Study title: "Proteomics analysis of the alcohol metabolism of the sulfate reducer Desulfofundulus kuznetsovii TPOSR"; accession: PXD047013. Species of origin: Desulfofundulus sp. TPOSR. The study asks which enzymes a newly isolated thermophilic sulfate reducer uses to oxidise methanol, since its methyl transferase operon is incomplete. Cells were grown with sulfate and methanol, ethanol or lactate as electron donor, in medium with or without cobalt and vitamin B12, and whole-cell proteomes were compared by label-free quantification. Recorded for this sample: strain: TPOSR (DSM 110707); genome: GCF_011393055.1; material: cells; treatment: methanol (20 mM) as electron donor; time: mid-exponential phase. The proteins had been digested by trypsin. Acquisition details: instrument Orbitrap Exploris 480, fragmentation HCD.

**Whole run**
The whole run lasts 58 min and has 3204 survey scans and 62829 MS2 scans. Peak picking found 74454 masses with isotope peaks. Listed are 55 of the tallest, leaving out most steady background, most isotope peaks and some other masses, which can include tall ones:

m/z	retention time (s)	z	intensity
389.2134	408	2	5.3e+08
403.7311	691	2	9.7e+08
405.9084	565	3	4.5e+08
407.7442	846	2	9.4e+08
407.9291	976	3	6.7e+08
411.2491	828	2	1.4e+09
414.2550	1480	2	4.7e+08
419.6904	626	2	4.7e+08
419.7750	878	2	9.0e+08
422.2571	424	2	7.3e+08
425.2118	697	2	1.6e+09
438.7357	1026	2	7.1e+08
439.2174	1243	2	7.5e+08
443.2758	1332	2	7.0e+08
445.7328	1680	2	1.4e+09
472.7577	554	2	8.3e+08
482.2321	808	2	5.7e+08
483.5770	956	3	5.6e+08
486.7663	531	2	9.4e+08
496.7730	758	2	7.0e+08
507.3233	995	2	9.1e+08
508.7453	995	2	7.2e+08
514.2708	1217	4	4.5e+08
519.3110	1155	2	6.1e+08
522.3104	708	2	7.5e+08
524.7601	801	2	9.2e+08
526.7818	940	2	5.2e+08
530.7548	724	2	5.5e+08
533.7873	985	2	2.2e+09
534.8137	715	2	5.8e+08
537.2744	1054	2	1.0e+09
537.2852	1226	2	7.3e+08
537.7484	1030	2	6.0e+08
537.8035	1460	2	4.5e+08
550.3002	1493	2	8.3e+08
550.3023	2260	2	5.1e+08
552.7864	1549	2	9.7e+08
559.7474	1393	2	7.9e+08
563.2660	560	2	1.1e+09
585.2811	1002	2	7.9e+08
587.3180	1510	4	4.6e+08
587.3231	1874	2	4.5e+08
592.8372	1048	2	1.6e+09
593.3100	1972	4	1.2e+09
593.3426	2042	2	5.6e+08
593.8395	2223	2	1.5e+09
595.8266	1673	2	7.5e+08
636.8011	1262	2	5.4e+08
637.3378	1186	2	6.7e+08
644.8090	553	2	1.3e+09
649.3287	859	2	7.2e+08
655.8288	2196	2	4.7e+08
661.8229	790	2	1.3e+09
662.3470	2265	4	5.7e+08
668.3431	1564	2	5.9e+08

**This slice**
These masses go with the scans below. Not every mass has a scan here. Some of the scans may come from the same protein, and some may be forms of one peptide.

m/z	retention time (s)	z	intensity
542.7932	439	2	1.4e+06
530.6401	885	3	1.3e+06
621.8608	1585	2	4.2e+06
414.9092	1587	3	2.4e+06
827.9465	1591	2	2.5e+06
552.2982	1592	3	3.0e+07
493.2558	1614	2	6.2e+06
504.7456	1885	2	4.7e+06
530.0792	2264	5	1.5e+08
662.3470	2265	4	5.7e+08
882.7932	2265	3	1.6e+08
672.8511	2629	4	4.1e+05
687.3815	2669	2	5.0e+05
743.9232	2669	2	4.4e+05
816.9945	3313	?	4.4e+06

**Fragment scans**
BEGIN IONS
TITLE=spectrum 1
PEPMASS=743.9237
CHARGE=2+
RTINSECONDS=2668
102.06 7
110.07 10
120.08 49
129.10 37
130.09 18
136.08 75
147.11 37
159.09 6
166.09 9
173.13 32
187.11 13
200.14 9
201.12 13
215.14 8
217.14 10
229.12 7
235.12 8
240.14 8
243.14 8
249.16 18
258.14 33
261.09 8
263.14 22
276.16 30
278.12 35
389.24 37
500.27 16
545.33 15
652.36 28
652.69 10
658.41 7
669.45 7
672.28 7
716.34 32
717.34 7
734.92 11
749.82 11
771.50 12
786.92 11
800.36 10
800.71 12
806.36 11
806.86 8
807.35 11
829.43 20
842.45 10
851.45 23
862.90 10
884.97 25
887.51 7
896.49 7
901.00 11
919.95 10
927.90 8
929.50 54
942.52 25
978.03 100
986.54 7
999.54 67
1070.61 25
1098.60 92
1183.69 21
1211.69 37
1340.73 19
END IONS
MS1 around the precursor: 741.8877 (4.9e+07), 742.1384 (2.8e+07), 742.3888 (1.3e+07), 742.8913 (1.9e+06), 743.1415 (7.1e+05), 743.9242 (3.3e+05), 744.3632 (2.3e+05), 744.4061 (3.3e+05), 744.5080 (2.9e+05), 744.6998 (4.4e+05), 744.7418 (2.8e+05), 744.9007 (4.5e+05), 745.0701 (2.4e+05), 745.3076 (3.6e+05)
Candidate sequences: {"IMREADILGVIEK": "confident"}
Protein: Co-chaperonin GroES (groES, A0A1M6E6F8, Desulfofundulus thermosubterraneus)
Fragment ions: 102.06 [Imm-E], 129.10 [y1-H2O], 130.09 [y1-NH3], 147.11 [y1], 217.14 [a2], 258.14 [y2-H2O], 276.16 [y2], 389.24 [y3], 500.27 [b9++], 545.33 [y5], 658.41 [y6], 716.34 [b6], 734.92 [prec-H2O++], 771.50 [y7], 829.43 [b7], 942.52 [b8], 999.54 [b9], 1070.61 [a10], 1098.60 [b10], 1183.69 [a11], 1211.69 [b11], 1340.73 [b12]

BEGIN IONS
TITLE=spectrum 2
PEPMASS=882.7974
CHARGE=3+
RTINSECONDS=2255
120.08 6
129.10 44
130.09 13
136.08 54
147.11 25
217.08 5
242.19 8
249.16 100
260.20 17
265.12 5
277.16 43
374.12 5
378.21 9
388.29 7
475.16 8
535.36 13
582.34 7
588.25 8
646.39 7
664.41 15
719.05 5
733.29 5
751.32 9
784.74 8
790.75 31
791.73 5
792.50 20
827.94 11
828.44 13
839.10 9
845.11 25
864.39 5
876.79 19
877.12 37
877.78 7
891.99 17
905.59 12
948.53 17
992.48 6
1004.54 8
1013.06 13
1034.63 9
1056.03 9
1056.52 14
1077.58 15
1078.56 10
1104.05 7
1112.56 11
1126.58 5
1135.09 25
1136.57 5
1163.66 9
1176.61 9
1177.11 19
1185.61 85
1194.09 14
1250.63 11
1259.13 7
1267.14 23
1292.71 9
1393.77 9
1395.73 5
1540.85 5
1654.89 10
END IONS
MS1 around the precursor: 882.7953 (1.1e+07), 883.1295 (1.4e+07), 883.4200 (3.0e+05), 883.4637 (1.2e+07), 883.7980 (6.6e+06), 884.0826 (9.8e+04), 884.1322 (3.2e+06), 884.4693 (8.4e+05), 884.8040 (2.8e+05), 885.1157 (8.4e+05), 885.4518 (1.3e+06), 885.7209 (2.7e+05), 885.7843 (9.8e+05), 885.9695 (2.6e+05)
Candidate sequences: {"IYTDEELKNFTEEELKEFKIK": "confident"}
Protein: Dissimilatory sulfite reductase alpha subunit (SAMN02745219_00872, A0A1M6D9M2, Desulfofundulus thermosubterraneus)
Fragment ions: 120.08 [Imm-F], 129.10 [y1-H2O], 130.09 [y1-NH3], 136.08 [Imm-Y], 147.11 [y1], 217.08 [internal TD], 242.19 [y2-H2O], 249.16 [a2], 260.20 [y2], 265.12 [internal YT], 277.16 [b2], 374.12 [internal DEE], 378.21 [b3], 388.29 [y3], 535.36 [y4], 582.34 [y9++], 646.39 [y5-H2O], 664.41 [y5], 733.29 [b6-H2O], 751.32 [b6], 790.75 [y19+++], 792.50 [y6], 827.94 [y13++], 828.44 [y13++ 13C], 845.11 [y20+++], 864.39 [b7], 876.79 [prec-H2O+++], 877.12 [prec-NH3+++], 891.99 [y14++], 905.59 [y7], 948.53 [y15++], 992.48 [b8], 1004.54 [y16-NH3++], 1013.06 [y16++], 1034.63 [y8], 1056.52 [b17++], 1077.58 [y17++], 1126.58 [y18-NH3++], 1135.09 [y18++], 1163.66 [y9], 1176.61 [y19-H2O++], 1177.11 [y19-NH3++], 1185.61 [y19++], 1194.09 [b19++], 1250.63 [b20++], 1267.14 [y20++], 1292.71 [y10], 1393.77 [y11], 1540.85 [y12], 1654.89 [y13]

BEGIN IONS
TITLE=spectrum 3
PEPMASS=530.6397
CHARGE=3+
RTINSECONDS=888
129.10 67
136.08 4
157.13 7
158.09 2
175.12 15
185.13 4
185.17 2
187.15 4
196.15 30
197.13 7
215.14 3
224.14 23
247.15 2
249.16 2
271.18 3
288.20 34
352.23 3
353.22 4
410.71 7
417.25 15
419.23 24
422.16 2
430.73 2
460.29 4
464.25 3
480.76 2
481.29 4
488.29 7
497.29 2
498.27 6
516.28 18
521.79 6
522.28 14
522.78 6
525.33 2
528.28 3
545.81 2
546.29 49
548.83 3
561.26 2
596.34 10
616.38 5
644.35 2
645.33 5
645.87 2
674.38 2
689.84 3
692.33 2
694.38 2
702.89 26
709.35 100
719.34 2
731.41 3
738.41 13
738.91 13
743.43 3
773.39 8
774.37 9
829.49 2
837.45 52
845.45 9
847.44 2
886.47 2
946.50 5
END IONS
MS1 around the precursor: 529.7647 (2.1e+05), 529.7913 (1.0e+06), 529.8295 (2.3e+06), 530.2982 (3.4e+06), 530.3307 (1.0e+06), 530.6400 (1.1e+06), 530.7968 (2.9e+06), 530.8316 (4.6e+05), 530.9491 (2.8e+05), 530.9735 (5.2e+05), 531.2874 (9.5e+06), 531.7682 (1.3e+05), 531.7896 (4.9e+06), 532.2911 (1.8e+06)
Candidate sequences: {"RPQKELKYEELR as its M+1 isotope": "probable"}
Protein: Dissimilatory sulfite reductase alpha subunit (SAMN02745219_00872, A0A1M6D9M2, Desulfofundulus thermosubterraneus)
Fragment ions: 136.08 [Imm-Y], 158.09 [y1-NH3], 175.12 [y1], 247.15 [b4-NH3++], 271.18 [y2-NH3], 288.20 [y2], 410.71 [y6-NH3++], 417.25 [y3], 419.23 [y6++], 422.16 [internal YEE], 528.28 [y4-H2O], 546.29 [y4], 692.33 [y5-NH3], 709.35 [y5], 837.45 [y6]

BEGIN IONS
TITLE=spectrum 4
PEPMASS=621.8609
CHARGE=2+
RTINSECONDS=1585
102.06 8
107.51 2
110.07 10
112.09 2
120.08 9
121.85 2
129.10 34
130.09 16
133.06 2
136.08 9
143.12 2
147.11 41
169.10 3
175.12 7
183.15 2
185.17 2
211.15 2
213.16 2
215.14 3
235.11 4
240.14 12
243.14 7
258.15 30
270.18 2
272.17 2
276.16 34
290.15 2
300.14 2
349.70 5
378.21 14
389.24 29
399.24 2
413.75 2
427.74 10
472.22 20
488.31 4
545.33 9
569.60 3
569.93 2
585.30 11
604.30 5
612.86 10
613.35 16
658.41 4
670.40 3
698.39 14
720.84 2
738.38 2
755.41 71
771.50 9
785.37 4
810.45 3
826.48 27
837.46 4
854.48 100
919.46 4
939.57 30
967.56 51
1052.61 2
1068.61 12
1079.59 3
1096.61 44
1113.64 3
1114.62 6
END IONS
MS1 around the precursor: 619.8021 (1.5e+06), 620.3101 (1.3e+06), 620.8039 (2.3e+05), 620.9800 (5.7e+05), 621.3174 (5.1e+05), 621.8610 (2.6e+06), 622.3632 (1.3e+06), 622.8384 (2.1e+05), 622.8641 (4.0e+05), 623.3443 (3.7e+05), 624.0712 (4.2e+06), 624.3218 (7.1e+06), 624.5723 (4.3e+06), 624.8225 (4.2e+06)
Relative to scan 1, the neutral mass is about 244.13 Da lighter. Recurring here: that scan's y1, y2, y3, y5, y6 and y7. Moved by the same mass, divided by the ion's charge: that scan's b6 to 472.22 (b4 here), b7 to 585.30 (b5 here), b8 to 698.39 (b6 here), b9 to 755.41 (b7 here), b9++ to 378.21 (b7++ here).
Candidate sequences: {"READILGVIEK": "confident"}
Protein: Co-chaperonin GroES (groES, A0A1M6E6F8, Desulfofundulus thermosubterraneus)
Fragment ions: 102.06 [Imm-E], 112.09 [Imm-R-NH3], 129.10 [y1-H2O], 130.09 [y1-NH3], 147.11 [y1], 185.17 [internal VI-CO], 213.16 [internal VI], 215.14 [internal IE-CO], 243.14 [internal IE], 258.15 [y2-H2O], 270.18 [internal LGV], 276.16 [y2], 349.70 [b6++], 378.21 [b7++], 389.24 [y3], 427.74 [b8++], 472.22 [b4], 488.31 [y4], 545.33 [y5], 585.30 [b5], 612.86 [prec-H2O++], 613.35 [prec-NH3++], 658.41 [y6], 698.39 [b6], 738.38 [b7-NH3], 755.41 [b7], 771.50 [y7], 826.48 [a8], 837.46 [b8-NH3], 854.48 [b8], 939.57 [a9], 967.56 [b9], 1068.61 [a10], 1096.61 [b10]

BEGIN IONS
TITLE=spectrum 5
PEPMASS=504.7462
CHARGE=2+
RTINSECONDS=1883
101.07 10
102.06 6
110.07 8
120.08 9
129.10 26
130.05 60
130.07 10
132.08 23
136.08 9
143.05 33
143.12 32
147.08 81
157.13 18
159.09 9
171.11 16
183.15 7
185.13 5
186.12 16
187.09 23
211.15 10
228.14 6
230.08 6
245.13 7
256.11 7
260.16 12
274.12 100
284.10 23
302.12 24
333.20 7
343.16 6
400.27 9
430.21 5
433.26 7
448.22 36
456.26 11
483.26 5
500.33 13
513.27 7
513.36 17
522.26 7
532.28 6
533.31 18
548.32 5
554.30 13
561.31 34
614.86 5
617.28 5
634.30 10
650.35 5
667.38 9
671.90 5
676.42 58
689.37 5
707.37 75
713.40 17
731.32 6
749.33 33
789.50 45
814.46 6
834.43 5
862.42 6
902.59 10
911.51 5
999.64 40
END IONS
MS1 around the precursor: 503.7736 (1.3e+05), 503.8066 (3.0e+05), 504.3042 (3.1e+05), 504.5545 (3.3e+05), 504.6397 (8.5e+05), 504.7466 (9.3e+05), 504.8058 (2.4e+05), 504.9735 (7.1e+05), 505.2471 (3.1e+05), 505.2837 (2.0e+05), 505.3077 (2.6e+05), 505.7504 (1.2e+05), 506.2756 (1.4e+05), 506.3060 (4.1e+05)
Candidate sequences: {"DWGKFDIQ": "confident"}
Protein: a variant or close relative of Dissimilatory sulfite reductase alpha subunit (SAMN02745219_00872, A0A1M6D9M2, Desulfofundulus thermosubterraneus)
Fragment ions: 101.07 [Imm-Q], 120.08 [Imm-F], 130.05 [y1-NH3], 147.08 [y1], 159.09 [Imm-W], 186.12 [internal GK], 260.16 [y2], 274.12 [a2], 284.10 [b2-H2O], 302.12 [b2], 333.20 [internal GKF], 448.22 [internal GKFD], 522.26 [y4], 634.30 [b5], 689.37 [y6-H2O], 707.37 [y6], 731.32 [b6-H2O], 749.33 [b6], 862.42 [b7]

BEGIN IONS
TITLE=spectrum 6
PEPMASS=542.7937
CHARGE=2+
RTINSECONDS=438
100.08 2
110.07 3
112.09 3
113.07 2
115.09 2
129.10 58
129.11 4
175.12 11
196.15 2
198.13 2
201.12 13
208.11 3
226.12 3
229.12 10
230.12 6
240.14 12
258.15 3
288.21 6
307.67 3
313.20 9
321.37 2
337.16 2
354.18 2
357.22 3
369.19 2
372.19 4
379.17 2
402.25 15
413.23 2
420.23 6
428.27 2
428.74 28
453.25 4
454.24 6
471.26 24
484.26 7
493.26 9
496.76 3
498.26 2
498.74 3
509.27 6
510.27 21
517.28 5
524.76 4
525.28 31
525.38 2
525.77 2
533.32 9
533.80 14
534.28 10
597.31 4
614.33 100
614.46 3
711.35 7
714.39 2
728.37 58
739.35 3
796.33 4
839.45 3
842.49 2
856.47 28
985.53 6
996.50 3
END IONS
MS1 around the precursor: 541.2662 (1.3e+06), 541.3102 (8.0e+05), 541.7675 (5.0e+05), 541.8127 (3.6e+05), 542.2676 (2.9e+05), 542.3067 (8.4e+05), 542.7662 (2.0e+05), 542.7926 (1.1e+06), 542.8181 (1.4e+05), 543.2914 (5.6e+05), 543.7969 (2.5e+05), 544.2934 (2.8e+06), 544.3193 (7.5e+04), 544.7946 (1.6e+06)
Candidate sequences: {"VEKNPDLNR": "confident"}
Protein: Protein phosphatase (SAMN02745219_00462, A0A1M6BP43, Desulfofundulus thermosubterraneus)
Fragment ions: 112.09 [Imm-R-NH3], 129.11 [Imm-R], 175.12 [y1], 201.12 [a2], 229.12 [b2], 307.67 [y5++], 354.18 [internal EKN-H2O], 357.22 [b3], 372.19 [internal EKN], 402.25 [y3], 428.74 [y7++], 453.25 [b4-H2O], 471.26 [b4], 484.26 [y8-H2O++], 493.26 [y8++], 517.28 [y4], 534.28 [prec-NH3++], 614.33 [y5], 728.37 [y6], 856.47 [y7]

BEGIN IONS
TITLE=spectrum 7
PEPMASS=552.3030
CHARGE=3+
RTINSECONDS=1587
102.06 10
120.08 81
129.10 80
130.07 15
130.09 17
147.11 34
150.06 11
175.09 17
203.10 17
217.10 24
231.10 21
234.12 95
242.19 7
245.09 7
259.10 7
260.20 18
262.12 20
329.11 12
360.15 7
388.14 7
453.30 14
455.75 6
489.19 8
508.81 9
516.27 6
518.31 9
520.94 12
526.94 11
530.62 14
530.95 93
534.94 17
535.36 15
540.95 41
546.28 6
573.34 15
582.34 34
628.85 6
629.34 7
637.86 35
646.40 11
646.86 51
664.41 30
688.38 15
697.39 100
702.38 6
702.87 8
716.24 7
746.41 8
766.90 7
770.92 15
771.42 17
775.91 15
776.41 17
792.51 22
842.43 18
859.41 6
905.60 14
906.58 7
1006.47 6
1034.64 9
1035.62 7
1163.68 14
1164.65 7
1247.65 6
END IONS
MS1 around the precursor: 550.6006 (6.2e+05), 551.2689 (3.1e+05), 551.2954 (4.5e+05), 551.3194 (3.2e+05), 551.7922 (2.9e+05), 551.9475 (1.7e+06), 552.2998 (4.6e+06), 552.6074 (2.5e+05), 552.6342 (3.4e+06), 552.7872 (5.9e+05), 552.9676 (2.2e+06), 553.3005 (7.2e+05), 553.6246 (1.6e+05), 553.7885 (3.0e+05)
Compared with scan 2, the neutral mass is about 991.48 Da lighter. The peaks in common include scan 2's y1, y2, y4, y5, y6, y8, y9 and y9++.
Candidate sequences: {"NFTEEELKEFKIK": "probable"}
Protein: Dissimilatory sulfite reductase alpha subunit (SAMN02745219_00872, A0A1M6D9M2, Desulfofundulus thermosubterraneus)
Fragment ions: 102.06 [Imm-E], 120.08 [Imm-F], 129.10 [y1-H2O], 130.09 [y1-NH3], 147.11 [y1], 203.10 [internal TE-CO], 231.10 [internal TE], 234.12 [a2], 242.19 [y2-H2O], 245.09 [b2-NH3], 259.10 [internal EE], 260.20 [y2], 262.12 [b2], 453.30 [y7++], 489.19 [internal TEEE], 508.81 [y8-H2O++], 535.36 [y4], 573.34 [y9-H2O++], 582.34 [y9++], 637.86 [y10-H2O++], 646.40 [y5-H2O], 646.86 [y10++], 664.41 [y5], 688.38 [y11-H2O++], 697.39 [y11++], 770.92 [y12++], 771.42 [y12++ 13C], 792.51 [y6], 1034.64 [y8], 1163.68 [y9]

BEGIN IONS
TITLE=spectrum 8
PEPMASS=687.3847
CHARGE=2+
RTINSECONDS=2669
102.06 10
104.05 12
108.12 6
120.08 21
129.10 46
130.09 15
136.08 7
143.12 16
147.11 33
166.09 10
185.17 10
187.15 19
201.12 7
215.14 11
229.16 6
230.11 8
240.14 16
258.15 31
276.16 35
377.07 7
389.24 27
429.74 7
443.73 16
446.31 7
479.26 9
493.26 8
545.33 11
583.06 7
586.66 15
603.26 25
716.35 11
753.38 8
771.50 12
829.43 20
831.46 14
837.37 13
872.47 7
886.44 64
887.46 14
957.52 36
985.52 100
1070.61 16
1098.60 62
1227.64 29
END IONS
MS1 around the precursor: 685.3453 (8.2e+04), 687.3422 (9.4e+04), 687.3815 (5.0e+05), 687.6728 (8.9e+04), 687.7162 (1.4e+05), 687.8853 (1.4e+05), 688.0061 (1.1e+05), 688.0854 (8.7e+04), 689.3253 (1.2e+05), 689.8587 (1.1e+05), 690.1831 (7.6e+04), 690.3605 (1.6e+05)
Compared with scan 1, this peptide measures about 113.08 Da lighter. The two peak together, so the shorter may have broken off the longer in the ion source. The peaks in common include that scan's y1, y2, y3, y5 and y7. Moved by the same mass, divided by the ion's charge: that scan's b6 to 603.26 (b5 here), b7 to 716.35 (b6 here), b8 to 829.43 (b7 here), b9 to 886.44 (b8 here), b9++ to 443.73 (b8++ here).
Candidate sequences: {"MREADILGVIEK": "probable"}
Protein: Co-chaperonin GroES (groES, A0A1M6E6F8, Desulfofundulus thermosubterraneus)
Fragment ions: 102.06 [Imm-E], 104.05 [Imm-M], 129.10 [y1-H2O], 130.09 [y1-NH3], 147.11 [y1], 258.15 [y2-H2O], 276.16 [y2], 389.24 [y3], 443.73 [b8++], 493.26 [b9++], 545.33 [y5], 603.26 [b5], 716.35 [b6], 771.50 [y7], 829.43 [b7], 886.44 [b8], 957.52 [a9], 985.52 [b9], 1070.61 [a10], 1098.60 [b10], 1227.64 [b11]

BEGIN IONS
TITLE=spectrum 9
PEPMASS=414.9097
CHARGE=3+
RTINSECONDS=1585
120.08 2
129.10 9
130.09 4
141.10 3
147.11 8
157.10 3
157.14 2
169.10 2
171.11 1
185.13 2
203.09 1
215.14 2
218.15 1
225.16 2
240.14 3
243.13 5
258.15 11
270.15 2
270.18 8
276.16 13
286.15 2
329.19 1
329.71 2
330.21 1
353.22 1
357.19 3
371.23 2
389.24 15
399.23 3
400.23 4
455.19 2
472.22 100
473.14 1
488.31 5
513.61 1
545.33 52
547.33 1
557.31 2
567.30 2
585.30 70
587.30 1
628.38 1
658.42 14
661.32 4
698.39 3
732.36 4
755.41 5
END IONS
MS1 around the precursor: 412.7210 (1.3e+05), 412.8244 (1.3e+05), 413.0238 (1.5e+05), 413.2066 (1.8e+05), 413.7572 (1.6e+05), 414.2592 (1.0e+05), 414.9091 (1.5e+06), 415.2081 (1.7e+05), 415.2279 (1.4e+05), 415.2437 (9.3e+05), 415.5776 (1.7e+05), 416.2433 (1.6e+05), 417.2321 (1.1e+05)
The same neutral mass as scan 4, in a different charge state and at about the same time. Shared peaks include scan 4's b6, b7, y1, y2, y3, y4, y5 and y6.
Candidate sequences: {"READILGVIEK": "confident"}
Protein: Co-chaperonin GroES (groES, A0A1M6E6F8, Desulfofundulus thermosubterraneus)
Fragment ions: 129.10 [y1-H2O], 130.09 [y1-NH3], 147.11 [y1], 157.10 [internal GV], 171.11 [internal LG], 215.14 [internal IE-CO], 243.13 [internal IE], 258.15 [y2-H2O], 270.18 [internal LGV], 276.16 [y2], 329.19 [a3], 329.71 [y6++], 357.19 [b3], 371.23 [y3-H2O], 389.24 [y3], 399.23 [internal DILG], 455.19 [b4-NH3], 472.22 [b4], 488.31 [y4], 545.33 [y5], 557.31 [a5], 567.30 [b5-H2O], 585.30 [b5], 658.42 [y6], 698.39 [b6], 755.41 [b7]

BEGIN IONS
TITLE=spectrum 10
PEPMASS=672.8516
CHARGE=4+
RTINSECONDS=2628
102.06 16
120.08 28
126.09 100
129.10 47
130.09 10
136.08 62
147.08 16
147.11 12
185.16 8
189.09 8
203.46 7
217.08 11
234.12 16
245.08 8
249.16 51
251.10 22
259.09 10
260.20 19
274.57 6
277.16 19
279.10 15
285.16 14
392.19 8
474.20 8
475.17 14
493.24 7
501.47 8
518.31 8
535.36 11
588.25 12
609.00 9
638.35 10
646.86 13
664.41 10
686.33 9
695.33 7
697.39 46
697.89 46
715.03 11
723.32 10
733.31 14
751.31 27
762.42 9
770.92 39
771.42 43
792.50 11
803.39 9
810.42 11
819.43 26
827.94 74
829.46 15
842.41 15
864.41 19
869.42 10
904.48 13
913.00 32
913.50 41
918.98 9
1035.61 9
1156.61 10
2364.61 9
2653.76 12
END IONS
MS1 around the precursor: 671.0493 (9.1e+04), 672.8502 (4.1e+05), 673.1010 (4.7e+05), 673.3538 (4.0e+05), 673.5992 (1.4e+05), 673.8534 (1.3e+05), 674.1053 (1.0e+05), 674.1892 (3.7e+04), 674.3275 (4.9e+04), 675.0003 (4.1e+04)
Compared with scan 2, this peptide measures about 42.01 Da heavier. Shared peaks include scan 2's b6, b7, y1, y2, y4, y5, y6 and y13++. Shifted by that mass, divided by the ion's charge: that scan's y14++ to 913.00.
Candidate sequences: {"IYTDEELK[+42.0106]NFTEEELKEFKIK": "confident"}
Protein: Dissimilatory sulfite reductase alpha subunit (SAMN02745219_00872, A0A1M6D9M2, Desulfofundulus thermosubterraneus)
Fragment ions: 102.06 [Imm-E], 120.08 [Imm-F], 126.09 [Imm-K(ac)-NH3], 129.10 [y1-H2O], 130.09 [y1-NH3], 136.08 [Imm-Y], 147.11 [y1], 189.09 [internal TD-CO], 217.08 [internal TD], 245.08 [internal DE], 249.16 [a2], 259.09 [internal EE], 260.20 [y2], 277.16 [b2], 285.16 [internal K[+42.0106]N], 475.17 [internal TDEE], 493.24 [b4], 535.36 [y4], 609.00 [y14+++], 638.35 [y10-NH3++], 646.86 [y10++], 664.41 [y5], 697.39 [y11++], 697.89 [y11++ 13C], 733.31 [b6-H2O], 751.31 [b6], 762.42 [y12-NH3++], 770.92 [y12++], 771.42 [y12++ 13C], 792.50 [y6], 819.43 [y13-NH3++], 827.94 [y13++], 864.41 [b7], 904.48 [y14-NH3++], 913.00 [y14++], 913.50 [y14++ 13C]

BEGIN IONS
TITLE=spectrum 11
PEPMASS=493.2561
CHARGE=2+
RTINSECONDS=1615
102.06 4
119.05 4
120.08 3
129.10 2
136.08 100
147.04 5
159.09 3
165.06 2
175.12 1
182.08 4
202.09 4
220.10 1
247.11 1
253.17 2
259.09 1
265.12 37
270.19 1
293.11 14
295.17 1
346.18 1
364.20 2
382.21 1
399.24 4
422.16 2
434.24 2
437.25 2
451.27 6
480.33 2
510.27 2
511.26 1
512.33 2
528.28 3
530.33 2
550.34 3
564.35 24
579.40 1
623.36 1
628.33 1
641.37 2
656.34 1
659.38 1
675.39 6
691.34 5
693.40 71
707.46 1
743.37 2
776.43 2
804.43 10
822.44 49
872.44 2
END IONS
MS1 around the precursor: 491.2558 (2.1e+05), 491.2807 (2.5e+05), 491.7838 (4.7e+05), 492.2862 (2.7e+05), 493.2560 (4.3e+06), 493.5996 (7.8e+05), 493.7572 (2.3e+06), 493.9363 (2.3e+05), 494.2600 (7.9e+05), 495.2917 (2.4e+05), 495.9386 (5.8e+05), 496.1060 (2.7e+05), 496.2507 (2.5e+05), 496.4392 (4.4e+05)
Candidate sequences: {"YEELRIY": "confident"}
Protein: Dissimilatory sulfite reductase alpha subunit (SAMN02745219_00872, A0A1M6D9M2, Desulfofundulus thermosubterraneus)
Fragment ions: 102.06 [Imm-E], 136.08 [Imm-Y], 182.08 [y1], 259.09 [internal EE], 265.12 [a2], 270.19 [internal LR], 293.11 [b2], 295.17 [y2], 346.18 [b5++], 399.24 [internal ELR], 422.16 [b3], 434.24 [y3-NH3], 451.27 [y3], 512.33 [internal ELRI], 528.28 [internal EELR], 564.35 [y4], 675.39 [y5-H2O], 691.34 [b5], 693.40 [y5], 804.43 [b6], 822.44 [y6]

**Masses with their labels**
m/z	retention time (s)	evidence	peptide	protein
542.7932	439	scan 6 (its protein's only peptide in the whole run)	VEKNPDLNR	Protein phosphatase (A0A1M6BP43) (rests on one peptide)
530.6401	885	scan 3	RPQKELKYEELR as its M+1 isotope	Dissimilatory sulfite reductase alpha subunit (A0A1M6D9M2)
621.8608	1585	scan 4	READILGVIEK	groES
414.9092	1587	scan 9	READILGVIEK	groES
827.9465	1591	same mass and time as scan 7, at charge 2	NFTEEELKEFKIK	Dissimilatory sulfite reductase alpha subunit (A0A1M6D9M2)
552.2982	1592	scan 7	NFTEEELKEFKIK	Dissimilatory sulfite reductase alpha subunit (A0A1M6D9M2)
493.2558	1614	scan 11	YEELRIY	Dissimilatory sulfite reductase alpha subunit (A0A1M6D9M2)
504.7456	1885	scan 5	DWGKFDIQ	a variant or close relative of Dissimilatory sulfite reductase alpha subunit (A0A1M6D9M2)
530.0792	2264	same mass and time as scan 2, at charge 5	IYTDEELKNFTEEELKEFKIK	Dissimilatory sulfite reductase alpha subunit (A0A1M6D9M2)
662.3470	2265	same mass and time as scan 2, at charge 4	IYTDEELKNFTEEELKEFKIK	Dissimilatory sulfite reductase alpha subunit (A0A1M6D9M2)
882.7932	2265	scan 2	IYTDEELKNFTEEELKEFKIK	Dissimilatory sulfite reductase alpha subunit (A0A1M6D9M2)
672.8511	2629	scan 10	IYTDEELK[+42.0106]NFTEEELKEFKIK	Dissimilatory sulfite reductase alpha subunit (A0A1M6D9M2)
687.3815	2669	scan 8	MREADILGVIEK	groES
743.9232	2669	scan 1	IMREADILGVIEK	groES
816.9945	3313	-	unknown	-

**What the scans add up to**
- Scans 1, 4, 8 and 9: 3 peptides of Co-chaperonin GroES (groES, A0A1M6E6F8, Desulfofundulus thermosubterraneus). These scans cover residues 84-96 of its 96 residues.
- Scans 2, 3, 5, 7, 10 and 11: 5 peptides of Dissimilatory sulfite reductase alpha subunit (SAMN02745219_00872, A0A1M6D9M2, Desulfofundulus thermosubterraneus) or of its close relatives.